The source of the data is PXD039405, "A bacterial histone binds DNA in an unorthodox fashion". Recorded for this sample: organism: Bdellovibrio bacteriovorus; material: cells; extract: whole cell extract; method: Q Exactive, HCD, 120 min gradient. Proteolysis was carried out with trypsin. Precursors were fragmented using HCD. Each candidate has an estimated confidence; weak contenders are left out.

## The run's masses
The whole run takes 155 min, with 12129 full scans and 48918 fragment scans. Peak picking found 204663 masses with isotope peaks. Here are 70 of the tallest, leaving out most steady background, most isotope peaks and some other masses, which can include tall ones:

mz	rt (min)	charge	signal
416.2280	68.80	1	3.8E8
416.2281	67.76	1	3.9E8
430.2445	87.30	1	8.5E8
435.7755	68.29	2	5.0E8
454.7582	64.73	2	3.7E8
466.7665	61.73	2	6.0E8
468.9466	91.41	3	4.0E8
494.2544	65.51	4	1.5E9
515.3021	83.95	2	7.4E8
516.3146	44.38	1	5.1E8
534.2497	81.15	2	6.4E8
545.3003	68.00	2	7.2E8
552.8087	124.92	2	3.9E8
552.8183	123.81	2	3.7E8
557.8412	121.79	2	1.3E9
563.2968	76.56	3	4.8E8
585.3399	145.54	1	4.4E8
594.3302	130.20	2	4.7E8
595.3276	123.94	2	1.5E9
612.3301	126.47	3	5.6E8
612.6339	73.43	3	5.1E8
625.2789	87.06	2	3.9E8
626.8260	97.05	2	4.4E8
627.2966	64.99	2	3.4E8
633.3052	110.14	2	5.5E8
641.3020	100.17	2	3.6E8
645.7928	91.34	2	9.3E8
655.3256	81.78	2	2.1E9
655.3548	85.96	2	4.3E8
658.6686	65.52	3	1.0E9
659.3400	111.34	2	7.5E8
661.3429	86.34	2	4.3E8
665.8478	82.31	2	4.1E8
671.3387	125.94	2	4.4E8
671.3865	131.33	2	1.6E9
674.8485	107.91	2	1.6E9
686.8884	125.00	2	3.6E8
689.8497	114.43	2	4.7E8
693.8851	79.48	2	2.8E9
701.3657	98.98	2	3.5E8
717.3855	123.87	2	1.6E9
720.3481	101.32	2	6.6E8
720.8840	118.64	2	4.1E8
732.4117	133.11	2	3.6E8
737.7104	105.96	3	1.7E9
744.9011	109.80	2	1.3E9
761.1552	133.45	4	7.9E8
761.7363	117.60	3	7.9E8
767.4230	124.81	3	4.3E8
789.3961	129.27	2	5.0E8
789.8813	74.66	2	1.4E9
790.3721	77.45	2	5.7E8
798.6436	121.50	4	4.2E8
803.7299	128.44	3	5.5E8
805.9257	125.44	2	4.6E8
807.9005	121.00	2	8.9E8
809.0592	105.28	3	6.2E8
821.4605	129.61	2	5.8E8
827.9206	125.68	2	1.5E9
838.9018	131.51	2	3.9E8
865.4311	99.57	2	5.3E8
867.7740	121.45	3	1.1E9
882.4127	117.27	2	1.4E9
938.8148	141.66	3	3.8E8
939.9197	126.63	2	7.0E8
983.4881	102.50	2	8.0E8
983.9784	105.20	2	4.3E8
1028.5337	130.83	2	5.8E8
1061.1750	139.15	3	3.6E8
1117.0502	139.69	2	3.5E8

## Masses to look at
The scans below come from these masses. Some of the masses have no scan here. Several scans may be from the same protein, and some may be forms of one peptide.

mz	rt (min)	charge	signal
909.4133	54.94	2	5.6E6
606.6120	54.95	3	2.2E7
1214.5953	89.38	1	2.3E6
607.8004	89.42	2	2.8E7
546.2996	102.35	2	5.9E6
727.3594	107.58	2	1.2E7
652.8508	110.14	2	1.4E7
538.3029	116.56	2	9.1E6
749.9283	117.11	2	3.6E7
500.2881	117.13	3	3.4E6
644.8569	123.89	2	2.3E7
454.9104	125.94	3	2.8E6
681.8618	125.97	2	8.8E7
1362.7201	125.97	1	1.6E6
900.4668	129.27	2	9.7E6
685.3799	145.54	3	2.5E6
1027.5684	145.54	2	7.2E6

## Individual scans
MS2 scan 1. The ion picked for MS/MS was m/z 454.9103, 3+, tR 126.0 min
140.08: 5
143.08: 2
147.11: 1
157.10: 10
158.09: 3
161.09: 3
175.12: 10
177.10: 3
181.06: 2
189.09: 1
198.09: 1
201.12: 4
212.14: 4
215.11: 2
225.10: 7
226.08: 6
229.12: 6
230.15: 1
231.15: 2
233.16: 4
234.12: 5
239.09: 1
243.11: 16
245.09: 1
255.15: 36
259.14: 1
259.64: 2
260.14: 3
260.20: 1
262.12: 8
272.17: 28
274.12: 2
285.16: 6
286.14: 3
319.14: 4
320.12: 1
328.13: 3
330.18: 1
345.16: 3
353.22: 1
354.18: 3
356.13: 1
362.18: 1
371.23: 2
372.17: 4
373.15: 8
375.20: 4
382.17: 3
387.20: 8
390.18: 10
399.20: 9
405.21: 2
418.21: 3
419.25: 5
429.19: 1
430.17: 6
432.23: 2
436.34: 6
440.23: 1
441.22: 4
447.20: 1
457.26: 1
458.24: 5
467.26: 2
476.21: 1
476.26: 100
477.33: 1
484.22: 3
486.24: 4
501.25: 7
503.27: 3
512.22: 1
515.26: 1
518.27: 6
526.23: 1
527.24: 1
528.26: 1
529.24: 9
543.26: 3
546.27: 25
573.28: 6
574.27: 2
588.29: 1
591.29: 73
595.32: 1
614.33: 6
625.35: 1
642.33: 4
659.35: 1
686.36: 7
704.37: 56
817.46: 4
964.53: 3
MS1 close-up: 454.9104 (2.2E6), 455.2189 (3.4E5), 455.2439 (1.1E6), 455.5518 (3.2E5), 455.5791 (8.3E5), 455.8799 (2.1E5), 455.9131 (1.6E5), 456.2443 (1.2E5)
Likeliest peptide: GVQNFILDGFPR
Confidence in the match: 99%
Explained peaks: b2 = 157.10, y1-NH3 = 158.09, y1 = 175.12, internal LD-CO = 201.12, internal QN-CO = 215.11, internal LD = 229.12, internal NF-CO = 234.12, internal QN = 243.11, y2-NH3 = 255.15, internal NF = 262.12, y2 = 272.17, b3 = 285.16, internal LDG = 286.14, internal DGF = 320.12, internal NFI = 375.20, b4-NH3 = 382.17, internal QNF = 390.18, b4 = 399.20, y3 = 419.25, y4 = 476.26, a5 = 518.27, b5-H2O = 528.26, b5-NH3 = 529.24, b5 = 546.27, y5-H2O = 573.28, y5-NH3 = 574.27, y5 = 591.29, b6-NH3 = 642.33, b6 = 659.35, y6-H2O = 686.36, y6 = 704.37, y7 = 817.46, y8 = 964.53

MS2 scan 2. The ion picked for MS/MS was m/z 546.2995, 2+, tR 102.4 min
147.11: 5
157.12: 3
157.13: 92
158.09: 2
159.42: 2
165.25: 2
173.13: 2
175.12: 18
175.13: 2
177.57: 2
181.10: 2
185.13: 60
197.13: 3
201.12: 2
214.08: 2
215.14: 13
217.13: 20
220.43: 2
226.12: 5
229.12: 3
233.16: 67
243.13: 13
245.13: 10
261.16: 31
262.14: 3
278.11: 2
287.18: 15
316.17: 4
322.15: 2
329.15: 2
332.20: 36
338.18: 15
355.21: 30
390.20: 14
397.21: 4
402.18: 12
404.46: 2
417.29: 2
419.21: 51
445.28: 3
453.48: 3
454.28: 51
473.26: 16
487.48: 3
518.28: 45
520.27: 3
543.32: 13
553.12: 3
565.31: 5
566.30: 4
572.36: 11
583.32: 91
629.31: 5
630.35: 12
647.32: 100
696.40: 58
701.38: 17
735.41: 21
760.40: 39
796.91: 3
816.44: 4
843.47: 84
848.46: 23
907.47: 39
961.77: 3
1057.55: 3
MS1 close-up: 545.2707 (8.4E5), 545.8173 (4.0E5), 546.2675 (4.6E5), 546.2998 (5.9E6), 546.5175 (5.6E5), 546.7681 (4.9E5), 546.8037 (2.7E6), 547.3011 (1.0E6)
Likeliest peptide: AIFLEVPM[Oxidation]R
Confidence in the match: 99%
Explained peaks: a2 = 157.13, y1-NH3 = 158.09, y1 = 175.12, b2 = 185.13, internal VP = 197.13, internal EV-CO = 201.12, internal LE-CO = 215.14, internal EV = 229.12, internal IF-CO = 233.16, internal LE = 243.13, internal IF = 261.16, y2 = 322.15, b3 = 332.20, y3-CH4SO = 355.21, internal FLE = 390.20, y3-NH3 = 402.18, a4 = 417.29, y3 = 419.21, b4 = 445.28, y4-CH4SO = 454.28, y4 = 518.28, y5-CH4SO = 583.32, y5-H2O = 629.31, y5 = 647.32, y6-CH4SO = 696.40, y6 = 760.40, y7-CH4SO = 843.47, y7 = 907.47

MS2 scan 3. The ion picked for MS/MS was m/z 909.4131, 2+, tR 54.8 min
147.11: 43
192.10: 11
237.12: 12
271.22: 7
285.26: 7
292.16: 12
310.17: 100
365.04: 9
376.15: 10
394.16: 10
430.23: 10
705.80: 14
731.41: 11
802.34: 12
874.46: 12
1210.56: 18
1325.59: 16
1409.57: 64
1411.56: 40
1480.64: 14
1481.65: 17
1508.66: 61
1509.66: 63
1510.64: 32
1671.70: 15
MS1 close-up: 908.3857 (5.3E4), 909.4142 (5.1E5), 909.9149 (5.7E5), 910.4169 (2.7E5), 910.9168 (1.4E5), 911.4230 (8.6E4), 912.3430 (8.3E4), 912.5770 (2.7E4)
Likeliest peptide: YTEVDGNRDTEEVYK
Confidence in the match: 90%
Explained peaks: y1 = 147.11, a2 = 237.12, y2-H2O = 292.16, y2 = 310.17, b3-H2O = 376.15, b3 = 394.16, y10 = 1210.56, y11 = 1325.59, b12 = 1409.57, b14 = 1671.70

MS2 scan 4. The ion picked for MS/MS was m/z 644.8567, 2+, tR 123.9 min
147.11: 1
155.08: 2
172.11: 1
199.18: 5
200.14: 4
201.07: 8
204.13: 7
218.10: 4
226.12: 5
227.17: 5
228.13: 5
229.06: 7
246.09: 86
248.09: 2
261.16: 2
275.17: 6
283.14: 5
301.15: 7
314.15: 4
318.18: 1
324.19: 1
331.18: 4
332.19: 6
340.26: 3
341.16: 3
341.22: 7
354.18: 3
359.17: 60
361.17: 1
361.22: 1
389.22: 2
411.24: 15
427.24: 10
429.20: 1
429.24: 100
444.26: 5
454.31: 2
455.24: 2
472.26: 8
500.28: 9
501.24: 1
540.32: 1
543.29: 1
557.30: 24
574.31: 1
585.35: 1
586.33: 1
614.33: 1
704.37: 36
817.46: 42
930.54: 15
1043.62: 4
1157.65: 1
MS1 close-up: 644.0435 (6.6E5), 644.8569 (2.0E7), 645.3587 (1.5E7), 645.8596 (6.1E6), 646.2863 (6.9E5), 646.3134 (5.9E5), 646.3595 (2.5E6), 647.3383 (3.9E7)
Likeliest peptide: MNLILFGAPGAGK
Confidence in the match: 99%
Explained peaks: y1 = 147.11, internal PG = 155.08, internal LI-CO = 199.18, internal NL-CO = 200.14, y2 = 204.13, a2 = 218.10, internal GAP = 226.12, internal LI = 227.17, internal NL = 228.13, b2-NH3 = 229.06, b2 = 246.09, internal LF = 261.16, y3 = 275.17, internal GAPG = 283.14, internal LFG = 318.18, a3 = 331.18, y4 = 332.19, internal LIL = 340.26, b3-H2O = 341.16, internal NLI = 341.22, b3 = 359.17, internal LFGA = 389.22, y5 = 429.24, a4 = 444.26, b4-NH3 = 455.24, b4 = 472.26, y6 = 500.28, y7 = 557.30, b5 = 585.35, y8 = 704.37, y9 = 817.46, y10 = 930.54, y11 = 1043.62

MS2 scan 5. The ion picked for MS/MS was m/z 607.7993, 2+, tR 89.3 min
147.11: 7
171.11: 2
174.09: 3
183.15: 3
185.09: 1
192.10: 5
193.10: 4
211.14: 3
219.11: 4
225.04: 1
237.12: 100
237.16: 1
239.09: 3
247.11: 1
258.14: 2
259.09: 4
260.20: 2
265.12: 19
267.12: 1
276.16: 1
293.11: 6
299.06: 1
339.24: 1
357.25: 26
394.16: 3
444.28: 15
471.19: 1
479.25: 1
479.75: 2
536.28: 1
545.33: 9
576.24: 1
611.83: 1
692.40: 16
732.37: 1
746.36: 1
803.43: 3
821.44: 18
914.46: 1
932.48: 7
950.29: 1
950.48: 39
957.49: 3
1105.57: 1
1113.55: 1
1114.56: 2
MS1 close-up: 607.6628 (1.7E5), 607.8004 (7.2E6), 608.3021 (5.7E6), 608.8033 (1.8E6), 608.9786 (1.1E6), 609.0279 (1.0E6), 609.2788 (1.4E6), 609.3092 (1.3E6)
Likeliest peptide: TYEEFTSPLK
Confidence in the match: 99%
Explained peaks: y1 = 147.11, internal PL-CO = 183.15, internal SP = 185.09, internal PL = 211.14, a2 = 237.12, b2-H2O = 247.11, internal EE = 259.09, y2 = 260.20, b2 = 265.12, internal YE = 293.11, y3-H2O = 339.24, y3 = 357.25, b3 = 394.16, y4 = 444.28, y5 = 545.33, y6 = 692.40, y7-H2O = 803.43, y7 = 821.44, y8-H2O = 932.48, y8 = 950.48, y9 = 1113.55

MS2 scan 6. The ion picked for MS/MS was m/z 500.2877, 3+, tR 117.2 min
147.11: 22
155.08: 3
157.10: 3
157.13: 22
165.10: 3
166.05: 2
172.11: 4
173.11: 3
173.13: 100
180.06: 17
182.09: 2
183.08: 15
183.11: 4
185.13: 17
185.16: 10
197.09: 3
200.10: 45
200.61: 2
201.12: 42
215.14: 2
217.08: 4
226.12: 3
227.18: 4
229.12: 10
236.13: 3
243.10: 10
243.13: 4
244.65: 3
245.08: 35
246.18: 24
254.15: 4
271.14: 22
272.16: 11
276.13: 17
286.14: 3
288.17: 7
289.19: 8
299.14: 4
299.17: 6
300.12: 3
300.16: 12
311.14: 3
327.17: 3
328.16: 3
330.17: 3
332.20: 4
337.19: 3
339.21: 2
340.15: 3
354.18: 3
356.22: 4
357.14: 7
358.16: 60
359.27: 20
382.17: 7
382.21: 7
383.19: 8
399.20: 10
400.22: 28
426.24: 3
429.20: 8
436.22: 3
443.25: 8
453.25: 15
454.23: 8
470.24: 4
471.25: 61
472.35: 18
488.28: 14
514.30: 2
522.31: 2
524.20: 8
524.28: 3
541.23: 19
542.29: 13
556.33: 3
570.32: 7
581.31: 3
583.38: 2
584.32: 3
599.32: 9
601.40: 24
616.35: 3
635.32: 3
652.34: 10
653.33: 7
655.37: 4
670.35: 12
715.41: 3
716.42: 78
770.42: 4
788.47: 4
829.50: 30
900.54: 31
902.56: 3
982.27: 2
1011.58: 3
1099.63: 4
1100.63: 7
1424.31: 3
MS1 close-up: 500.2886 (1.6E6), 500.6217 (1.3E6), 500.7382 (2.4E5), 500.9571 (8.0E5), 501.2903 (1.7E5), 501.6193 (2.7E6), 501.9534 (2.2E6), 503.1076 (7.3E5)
Likeliest peptide: TVAQAQALDELLVK
Confidence in the match: 98%
Explained peaks: y1 = 147.11, internal AL-CO = 157.13, internal AQ-CO = 172.11, a2 = 173.13, b2-H2O = 183.11, internal AL = 185.13, internal AQ = 200.10, b2 = 201.12, internal EL-CO = 215.14, internal DE-CO = 217.08, internal LL = 227.18, internal LD = 229.12, internal EL = 243.13, internal DE = 245.08, y2 = 246.18, b3-H2O = 254.15, internal AQA = 271.14, b3 = 272.16, internal VAQ = 299.17, internal QAQ = 328.16, internal LDE-H2O = 340.15, internal ELL = 356.22, internal LDE = 358.16, y3 = 359.27, b4-H2O = 382.21, b4-NH3 = 383.19, internal AQAQ = 399.20, b4 = 400.22, internal ALDE = 429.20, b5-H2O = 453.25, b5-NH3 = 454.23, internal LDEL = 471.25, y4 = 472.35, b6-H2O = 581.31, y5-H2O = 583.38, b6 = 599.32, y5 = 601.40, b7-H2O = 652.34, b7-NH3 = 653.33, b7 = 670.35, y6 = 716.42, y7 = 829.50, y8 = 900.54, y9-NH3 = 1011.58, y10 = 1099.63

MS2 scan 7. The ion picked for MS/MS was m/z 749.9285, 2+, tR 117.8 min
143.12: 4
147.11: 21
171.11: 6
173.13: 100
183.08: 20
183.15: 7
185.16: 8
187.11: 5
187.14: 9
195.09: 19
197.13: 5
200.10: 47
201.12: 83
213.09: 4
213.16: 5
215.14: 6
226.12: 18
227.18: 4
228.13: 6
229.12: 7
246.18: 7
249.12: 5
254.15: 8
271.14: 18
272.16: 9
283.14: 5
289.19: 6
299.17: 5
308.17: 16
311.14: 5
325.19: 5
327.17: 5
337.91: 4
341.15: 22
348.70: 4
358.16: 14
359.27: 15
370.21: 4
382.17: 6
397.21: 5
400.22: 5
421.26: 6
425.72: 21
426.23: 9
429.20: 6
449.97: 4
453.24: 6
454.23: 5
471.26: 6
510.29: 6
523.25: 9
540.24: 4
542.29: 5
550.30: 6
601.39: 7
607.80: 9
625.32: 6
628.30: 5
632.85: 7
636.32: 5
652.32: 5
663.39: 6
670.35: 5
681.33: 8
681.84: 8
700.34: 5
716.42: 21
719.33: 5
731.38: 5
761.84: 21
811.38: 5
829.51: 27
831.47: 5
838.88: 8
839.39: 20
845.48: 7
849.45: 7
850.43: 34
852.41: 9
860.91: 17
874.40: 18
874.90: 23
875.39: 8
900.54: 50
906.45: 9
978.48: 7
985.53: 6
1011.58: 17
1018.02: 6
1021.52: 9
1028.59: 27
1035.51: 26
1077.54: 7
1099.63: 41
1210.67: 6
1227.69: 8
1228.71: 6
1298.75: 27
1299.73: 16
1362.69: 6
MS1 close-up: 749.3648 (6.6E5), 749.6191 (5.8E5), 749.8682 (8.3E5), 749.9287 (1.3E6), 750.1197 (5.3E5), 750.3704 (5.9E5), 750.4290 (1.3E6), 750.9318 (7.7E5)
Same neutral mass as scan 6, at another charge. Shared peaks include scan 6's y1, y2, y3, y5, y6, y7, y8 and y10.
Likeliest peptide: TVAQAQALDELLVK
Confidence in the match: 99%
Explained peaks: internal VA-CO = 143.12, y1 = 147.11, internal VA = 171.11, a2 = 173.13, internal LV-CO = 185.16, internal AQ = 200.10, b2 = 201.12, internal LV = 213.16, internal LL = 227.18, internal LD = 229.12, y2 = 246.18, b3-H2O = 254.15, internal AQA = 271.14, b3 = 272.16, internal VAQ = 299.17, internal LDE = 358.16, y3 = 359.27, internal VAQA = 370.21, b4 = 400.22, internal ALDE = 429.20, b5-H2O = 453.24, b5-NH3 = 454.23, b5 = 471.26, y5 = 601.39, b7 = 670.35, y6 = 716.42, y7 = 829.51, y8 = 900.54, y9-NH3 = 1011.58, y9 = 1028.59, y10 = 1099.63, y11-NH3 = 1210.67, y11 = 1227.69, y12 = 1298.75

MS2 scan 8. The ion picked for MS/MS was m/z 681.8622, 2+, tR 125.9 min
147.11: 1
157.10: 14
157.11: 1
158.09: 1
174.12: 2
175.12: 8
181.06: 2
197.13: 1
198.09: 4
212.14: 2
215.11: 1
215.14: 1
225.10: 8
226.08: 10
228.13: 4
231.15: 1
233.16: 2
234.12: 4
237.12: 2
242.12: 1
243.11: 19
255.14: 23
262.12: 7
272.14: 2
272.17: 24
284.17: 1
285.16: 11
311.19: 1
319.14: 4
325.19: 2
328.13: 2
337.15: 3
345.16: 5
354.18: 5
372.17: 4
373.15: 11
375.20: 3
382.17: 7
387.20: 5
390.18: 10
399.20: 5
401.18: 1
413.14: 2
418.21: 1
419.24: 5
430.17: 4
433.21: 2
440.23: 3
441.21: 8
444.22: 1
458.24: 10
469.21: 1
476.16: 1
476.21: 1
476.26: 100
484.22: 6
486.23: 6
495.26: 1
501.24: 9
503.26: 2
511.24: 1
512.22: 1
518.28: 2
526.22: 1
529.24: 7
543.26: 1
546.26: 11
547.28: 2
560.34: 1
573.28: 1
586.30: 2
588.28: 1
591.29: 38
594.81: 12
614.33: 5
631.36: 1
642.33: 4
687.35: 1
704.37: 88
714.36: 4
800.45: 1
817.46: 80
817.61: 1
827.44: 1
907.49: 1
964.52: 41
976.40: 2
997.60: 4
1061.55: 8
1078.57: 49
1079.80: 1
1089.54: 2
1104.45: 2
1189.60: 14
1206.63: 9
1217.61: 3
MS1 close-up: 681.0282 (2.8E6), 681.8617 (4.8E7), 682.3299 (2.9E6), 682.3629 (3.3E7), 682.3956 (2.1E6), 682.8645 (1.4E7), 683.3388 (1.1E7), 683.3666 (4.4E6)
Same neutral mass as scan 1, at another charge and at about the same time. Shared peaks include scan 1's y1, y2, y3, y4, y5, y6, y7 and y8.
Likeliest peptide: GVQNFILDGFPR
Confidence in the match: 99%
Explained peaks: b2 = 157.10, y1-H2O = 157.11, y1-NH3 = 158.09, y1 = 175.12, internal QN-CO = 215.11, internal VQ = 228.13, internal NF-CO = 234.12, internal QN = 243.11, y2-NH3 = 255.14, internal NF = 262.12, y2 = 272.17, b3 = 285.16, internal NFI = 375.20, b4-NH3 = 382.17, internal QNF = 390.18, b4 = 399.20, y3 = 419.24, internal LDGF = 433.21, y4 = 476.26, internal QNFI = 503.26, b5-NH3 = 529.24, b5 = 546.26, y5-H2O = 573.28, y5 = 591.29, y10-H2O²⁺ = 594.81, b6-NH3 = 642.33, y6-NH3 = 687.35, y6 = 704.37, y7 = 817.46, y8 = 964.52, y9 = 1078.57, y10-NH3 = 1189.60, y10 = 1206.63

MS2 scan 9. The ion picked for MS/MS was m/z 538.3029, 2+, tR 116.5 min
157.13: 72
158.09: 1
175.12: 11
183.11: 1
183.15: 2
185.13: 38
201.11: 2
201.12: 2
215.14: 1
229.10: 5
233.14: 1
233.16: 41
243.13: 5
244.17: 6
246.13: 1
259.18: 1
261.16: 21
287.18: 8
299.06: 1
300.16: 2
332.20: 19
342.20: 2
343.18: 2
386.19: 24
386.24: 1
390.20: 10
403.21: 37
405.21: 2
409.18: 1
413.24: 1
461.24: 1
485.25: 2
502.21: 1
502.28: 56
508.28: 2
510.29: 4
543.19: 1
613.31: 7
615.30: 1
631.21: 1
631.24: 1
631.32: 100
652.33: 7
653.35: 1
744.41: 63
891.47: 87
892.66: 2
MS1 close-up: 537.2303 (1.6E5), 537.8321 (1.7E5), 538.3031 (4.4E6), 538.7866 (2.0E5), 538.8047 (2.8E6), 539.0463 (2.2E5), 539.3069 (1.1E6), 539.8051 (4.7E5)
Against scan 2, the neutral mass is about 15.99 Da lighter. Shared peaks include that scan's b2, b3 and y1. Moved by the same mass: scan 2's y3 to 403.21, y4 to 502.28, y5 to 631.32, y6 to 744.41, y7 to 891.47.
Likeliest peptide: AIFLEVPMR
Confidence in the match: 99%
Explained peaks: a2 = 157.13, y1-NH3 = 158.09, y1 = 175.12, b2 = 185.13, internal PM-CO = 201.11, internal LE-CO = 215.14, internal PM = 229.10, internal IF-CO = 233.16, internal LE = 243.13, internal IF = 261.16, b3 = 332.20, internal LEV = 342.20, y3-NH3 = 386.19, internal FLE = 390.20, y3 = 403.21, y4-NH3 = 485.25, y4 = 502.28, y5-H2O = 613.31, y5 = 631.32, y6 = 744.41, y7 = 891.47

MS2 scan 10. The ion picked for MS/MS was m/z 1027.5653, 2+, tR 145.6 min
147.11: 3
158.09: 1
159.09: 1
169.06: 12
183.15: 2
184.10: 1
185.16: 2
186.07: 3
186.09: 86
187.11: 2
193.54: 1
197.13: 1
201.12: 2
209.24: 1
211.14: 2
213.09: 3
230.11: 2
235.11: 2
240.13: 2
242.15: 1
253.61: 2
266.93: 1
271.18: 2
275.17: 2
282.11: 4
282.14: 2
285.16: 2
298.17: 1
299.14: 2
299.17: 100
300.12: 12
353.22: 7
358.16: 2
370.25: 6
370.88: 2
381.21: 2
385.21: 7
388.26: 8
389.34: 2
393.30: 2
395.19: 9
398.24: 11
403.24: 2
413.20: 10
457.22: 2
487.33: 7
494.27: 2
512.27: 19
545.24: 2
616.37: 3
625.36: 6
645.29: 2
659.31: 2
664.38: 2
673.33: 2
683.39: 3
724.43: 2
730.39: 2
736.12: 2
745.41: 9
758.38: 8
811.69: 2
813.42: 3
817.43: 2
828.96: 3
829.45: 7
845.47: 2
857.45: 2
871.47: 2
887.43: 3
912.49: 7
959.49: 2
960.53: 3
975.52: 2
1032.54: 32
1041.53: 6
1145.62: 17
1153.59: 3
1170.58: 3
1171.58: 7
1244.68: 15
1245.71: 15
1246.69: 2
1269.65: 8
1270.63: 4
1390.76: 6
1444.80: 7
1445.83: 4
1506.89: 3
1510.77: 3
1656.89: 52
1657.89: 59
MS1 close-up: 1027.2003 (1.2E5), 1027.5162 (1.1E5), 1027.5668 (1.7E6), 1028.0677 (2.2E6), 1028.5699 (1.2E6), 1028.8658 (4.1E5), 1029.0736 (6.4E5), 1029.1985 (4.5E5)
Likeliest peptide: GQLVPDSIVIGMVEEVLQK
Confidence in the match: 99%
Explained peaks: y1 = 147.11, a2 = 158.09, b2-NH3 = 169.06, b2 = 186.09, internal VP = 197.13, internal SI = 201.12, internal PD = 213.09, internal QL = 242.15, a3 = 271.18, y2 = 275.17, internal PDS-H2O = 282.11, b3-NH3 = 282.14, b3 = 299.17, internal PDS = 300.12, internal VEE = 358.16, y3-H2O = 370.25, b4-NH3 = 381.21, y3 = 388.26, b4 = 398.24, internal PDSI = 413.20, y4 = 487.33, internal PDSIV = 512.27, y5 = 616.37, internal PDSIVI = 625.36, y6 = 745.41, y15²⁺ = 828.96, y8 = 975.52, y9 = 1032.54, y10 = 1145.62, y11 = 1244.68, y13 = 1444.80, y15 = 1656.89, y15 13C = 1657.89

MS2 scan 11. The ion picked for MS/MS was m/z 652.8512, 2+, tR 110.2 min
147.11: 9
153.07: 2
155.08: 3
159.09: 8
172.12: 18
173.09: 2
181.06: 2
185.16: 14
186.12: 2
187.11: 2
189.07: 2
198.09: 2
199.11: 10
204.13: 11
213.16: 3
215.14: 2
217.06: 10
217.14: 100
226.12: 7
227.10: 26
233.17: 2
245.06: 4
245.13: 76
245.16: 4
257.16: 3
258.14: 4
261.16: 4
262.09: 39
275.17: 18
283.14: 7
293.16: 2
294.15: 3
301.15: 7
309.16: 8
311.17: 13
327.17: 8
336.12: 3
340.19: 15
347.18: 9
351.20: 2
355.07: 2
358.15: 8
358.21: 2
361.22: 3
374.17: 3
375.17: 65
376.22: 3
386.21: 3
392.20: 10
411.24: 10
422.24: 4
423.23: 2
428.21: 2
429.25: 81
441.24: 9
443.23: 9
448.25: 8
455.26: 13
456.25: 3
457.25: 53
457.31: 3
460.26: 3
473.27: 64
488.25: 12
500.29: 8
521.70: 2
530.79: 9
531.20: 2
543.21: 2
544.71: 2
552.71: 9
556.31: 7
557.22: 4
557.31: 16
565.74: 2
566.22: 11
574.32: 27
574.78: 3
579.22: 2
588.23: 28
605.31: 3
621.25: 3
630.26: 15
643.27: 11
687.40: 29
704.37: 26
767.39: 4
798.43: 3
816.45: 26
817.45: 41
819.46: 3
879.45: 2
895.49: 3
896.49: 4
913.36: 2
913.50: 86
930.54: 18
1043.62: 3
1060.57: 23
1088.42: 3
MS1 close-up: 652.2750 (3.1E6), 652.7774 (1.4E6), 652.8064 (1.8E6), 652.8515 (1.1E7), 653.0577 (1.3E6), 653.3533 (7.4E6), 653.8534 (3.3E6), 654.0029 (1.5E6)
Against scan 4, this peptide measures about 15.99 Da heavier. The peaks in common include that scan's y3, y5, y6, y7, y8, y9, y10 and y11. Shifted by that mass: that scan's b2 to 262.09, b3 to 375.17, b4 to 488.25.
Likeliest peptide: M[Oxidation]NLILFGAPGAGK
Confidence in the match: 90%
Explained peaks: y1 = 147.11, internal PG = 155.08, y2-H2O = 186.12, y2-NH3 = 187.11, b2-CH4SO = 198.09, y2 = 204.13, internal GAP = 226.12, b2-NH3 = 245.06, y3-H2O = 257.16, y3-NH3 = 258.14, b2 = 262.09, y3 = 275.17, internal GAPG = 283.14, b3-CH4SO = 311.17, a3 = 347.18, b3-NH3 = 358.15, b3 = 375.17, y5 = 429.25, a4 = 460.26, b4 = 488.25, y6 = 500.29, y7 = 557.31, y8 = 704.37, y9 = 817.45, y10 = 930.54, y11 = 1043.62
Apparently also in the isolation window: MLFPEITPTQK [z=2] - b2 = 245.13, y3 = 376.22, b3 = 392.20, y4 = 473.27, y5 = 574.32, y6 = 687.40, y7 = 816.45, y8 = 913.50, y9 = 1060.57

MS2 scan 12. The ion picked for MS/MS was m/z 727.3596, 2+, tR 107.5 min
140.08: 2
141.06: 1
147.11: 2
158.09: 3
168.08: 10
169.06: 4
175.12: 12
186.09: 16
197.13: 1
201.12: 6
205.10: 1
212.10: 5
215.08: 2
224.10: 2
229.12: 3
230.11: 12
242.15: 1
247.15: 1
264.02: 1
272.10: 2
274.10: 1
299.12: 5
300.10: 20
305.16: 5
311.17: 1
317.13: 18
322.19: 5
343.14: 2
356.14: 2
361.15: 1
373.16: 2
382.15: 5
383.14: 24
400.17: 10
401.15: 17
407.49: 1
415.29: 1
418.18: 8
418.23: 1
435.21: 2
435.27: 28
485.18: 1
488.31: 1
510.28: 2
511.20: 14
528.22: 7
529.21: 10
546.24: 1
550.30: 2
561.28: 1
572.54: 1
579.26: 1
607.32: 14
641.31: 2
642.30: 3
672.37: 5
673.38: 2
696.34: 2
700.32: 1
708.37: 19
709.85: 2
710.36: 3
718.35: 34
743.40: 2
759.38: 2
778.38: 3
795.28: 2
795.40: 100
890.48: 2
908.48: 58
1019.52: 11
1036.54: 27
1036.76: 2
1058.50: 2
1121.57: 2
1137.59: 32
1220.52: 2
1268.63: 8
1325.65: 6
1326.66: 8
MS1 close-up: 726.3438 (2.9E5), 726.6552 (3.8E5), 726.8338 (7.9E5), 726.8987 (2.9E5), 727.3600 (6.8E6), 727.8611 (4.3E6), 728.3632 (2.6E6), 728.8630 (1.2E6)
Likeliest peptide: QGMTQISTGDLFR
Confidence in the match: 99%
Explained peaks: a2 = 158.09, b2-H2O = 168.08, b2-NH3 = 169.06, y1 = 175.12, b2 = 186.09, internal IS = 201.12, internal TQ-H2O = 212.10, internal DL = 229.12, internal TQ = 230.11, internal QI = 242.15, internal TGD = 274.10, b3-H2O = 299.12, b3-NH3 = 300.10, y2-NH3 = 305.16, b3 = 317.13, y2 = 322.19, internal MTQ-H2O = 343.14, internal MTQ = 361.15, b4-H2O = 400.17, b4-NH3 = 401.15, b4 = 418.18, y3 = 435.27, b5-H2O = 528.22, b5-NH3 = 529.21, b5 = 546.24, y4 = 550.30, y5 = 607.32, b6-H2O = 641.31, b6-NH3 = 642.30, y6 = 708.37, parent-H2O²⁺ = 718.35, y7-NH3 = 778.38, y7 = 795.40, y8-H2O = 890.48, y8 = 908.48, y9-NH3 = 1019.52, y9 = 1036.54, y10 = 1137.59, y11 = 1268.63, y12 = 1325.65, y12 13C = 1326.66

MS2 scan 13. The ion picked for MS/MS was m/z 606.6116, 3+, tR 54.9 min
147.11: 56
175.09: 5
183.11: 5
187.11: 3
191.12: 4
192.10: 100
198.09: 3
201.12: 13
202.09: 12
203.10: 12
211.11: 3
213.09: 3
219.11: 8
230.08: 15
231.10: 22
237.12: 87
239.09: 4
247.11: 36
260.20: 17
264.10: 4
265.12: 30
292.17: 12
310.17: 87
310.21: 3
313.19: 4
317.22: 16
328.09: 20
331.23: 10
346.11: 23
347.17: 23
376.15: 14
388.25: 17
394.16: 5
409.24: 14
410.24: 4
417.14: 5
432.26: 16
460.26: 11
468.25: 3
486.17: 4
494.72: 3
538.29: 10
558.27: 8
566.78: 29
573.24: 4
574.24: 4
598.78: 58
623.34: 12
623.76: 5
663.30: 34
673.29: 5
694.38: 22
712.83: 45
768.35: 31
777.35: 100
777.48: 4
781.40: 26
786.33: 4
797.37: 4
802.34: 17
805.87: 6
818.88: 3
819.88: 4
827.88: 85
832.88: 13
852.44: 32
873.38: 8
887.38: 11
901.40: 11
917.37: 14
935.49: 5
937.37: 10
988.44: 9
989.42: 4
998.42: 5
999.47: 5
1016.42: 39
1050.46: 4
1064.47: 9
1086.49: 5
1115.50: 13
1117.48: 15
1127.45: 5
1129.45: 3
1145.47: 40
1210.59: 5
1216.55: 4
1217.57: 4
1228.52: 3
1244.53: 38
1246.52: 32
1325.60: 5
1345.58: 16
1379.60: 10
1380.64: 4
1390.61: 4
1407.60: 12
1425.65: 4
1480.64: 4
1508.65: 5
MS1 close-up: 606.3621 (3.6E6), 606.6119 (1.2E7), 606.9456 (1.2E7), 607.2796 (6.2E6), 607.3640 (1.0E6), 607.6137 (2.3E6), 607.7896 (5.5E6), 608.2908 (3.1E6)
Same neutral mass as scan 3, in a different charge state and at about the same time. Recurring here: scan 3's b3, y1, y2 and y11.
Likeliest peptide: YTEVDGNRDTEEVYK
Confidence in the match: 99%
Explained peaks: y1 = 147.11, a2 = 237.12, b2-H2O = 247.11, b2 = 265.12, y2-H2O = 292.17, y2 = 310.17, b3-H2O = 376.15, b3 = 394.16, y3 = 409.24, y4 = 538.29, y11²⁺ = 663.30, y12²⁺ = 712.83, y13-H2O²⁺ = 768.35, y13²⁺ = 777.35, y14-H2O²⁺ = 818.88, y14²⁺ = 827.88, b9 = 1050.46, y11 = 1325.60, b13 = 1508.65

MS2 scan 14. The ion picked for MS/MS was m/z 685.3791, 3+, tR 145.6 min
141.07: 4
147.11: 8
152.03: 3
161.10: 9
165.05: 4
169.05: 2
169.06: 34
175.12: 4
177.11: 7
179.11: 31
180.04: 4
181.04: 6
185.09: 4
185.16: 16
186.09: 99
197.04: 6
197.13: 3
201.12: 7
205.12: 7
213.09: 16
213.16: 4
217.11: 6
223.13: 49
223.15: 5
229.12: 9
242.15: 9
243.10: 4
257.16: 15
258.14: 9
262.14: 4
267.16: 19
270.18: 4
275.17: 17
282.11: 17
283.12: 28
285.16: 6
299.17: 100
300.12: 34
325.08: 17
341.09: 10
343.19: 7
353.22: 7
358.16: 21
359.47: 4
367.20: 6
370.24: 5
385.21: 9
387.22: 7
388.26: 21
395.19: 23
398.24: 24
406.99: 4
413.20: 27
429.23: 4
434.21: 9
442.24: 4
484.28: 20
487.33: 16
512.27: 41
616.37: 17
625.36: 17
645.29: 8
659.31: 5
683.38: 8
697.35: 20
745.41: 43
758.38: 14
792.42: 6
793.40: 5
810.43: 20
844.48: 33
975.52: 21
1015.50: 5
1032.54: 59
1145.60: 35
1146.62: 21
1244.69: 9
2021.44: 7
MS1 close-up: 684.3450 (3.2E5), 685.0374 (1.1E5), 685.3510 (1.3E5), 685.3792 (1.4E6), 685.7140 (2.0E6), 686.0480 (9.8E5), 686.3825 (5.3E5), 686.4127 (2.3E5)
The same neutral mass as scan 10, in a different charge state and at about the same time. The peaks in common include scan 10's y2, y3, y4, y5, y6, y8, y9 and y11.
Likeliest peptide: GQLVPDSIVIGMVEEVLQK
Confidence in the match: 99%
Explained peaks: y1 = 147.11, b2-NH3 = 169.06, internal PD-CO = 185.09, internal LV-CO = 185.16, b2 = 186.09, internal VP = 197.13, internal SI = 201.12, internal PD = 213.09, internal LV = 213.16, internal VE = 229.12, internal QL = 242.15, y2-H2O = 257.16, y2-NH3 = 258.14, internal VIG = 270.18, y2 = 275.17, internal PDS-H2O = 282.11, b3 = 299.17, internal PDS = 300.12, internal VEE = 358.16, y3-H2O = 370.24, y3 = 388.26, b4 = 398.24, internal PDSI = 413.20, y4 = 487.33, internal PDSIV = 512.27, y5 = 616.37, internal PDSIVI = 625.36, b7 = 697.35, y6 = 745.41, b8-H2O = 792.42, b8-NH3 = 793.40, b8 = 810.43, y7 = 844.48, y8 = 975.52, y9-NH3 = 1015.50, y9 = 1032.54, y11 = 1244.69

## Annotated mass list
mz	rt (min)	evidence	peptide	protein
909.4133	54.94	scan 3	YTEVDGNRDTEEVYK	adk
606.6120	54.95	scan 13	YTEVDGNRDTEEVYK	adk
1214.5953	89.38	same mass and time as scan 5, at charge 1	TYEEFTSPLK	adk
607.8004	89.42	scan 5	TYEEFTSPLK	adk
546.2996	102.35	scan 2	AIFLEVPM[Oxidation]R	adk
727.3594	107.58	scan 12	QGMTQISTGDLFR	adk
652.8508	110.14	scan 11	M[Oxidation]NLILFGAPGAGK	adk
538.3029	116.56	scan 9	AIFLEVPMR	adk
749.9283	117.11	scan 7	TVAQAQALDELLVK	adk
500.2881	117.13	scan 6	TVAQAQALDELLVK	adk
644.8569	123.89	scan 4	MNLILFGAPGAGK	adk
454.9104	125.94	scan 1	GVQNFILDGFPR	adk
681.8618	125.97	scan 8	GVQNFILDGFPR	adk
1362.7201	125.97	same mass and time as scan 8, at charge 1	GVQNFILDGFPR	adk
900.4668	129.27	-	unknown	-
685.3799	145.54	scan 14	GQLVPDSIVIGMVEEVLQK	adk
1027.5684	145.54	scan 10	GQLVPDSIVIGMVEEVLQK	adk

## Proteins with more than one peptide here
- Scans 1, 2, 3, 4, 5, 6, 7, 8, 9, 10, 11, 12, 13 and 14: 8 peptides of Adenylate kinase (adk, P61115). These scans cover residues 1-13, 24-36, 56-100, 108-116, 172-181 and 190-204 of its 211 residues.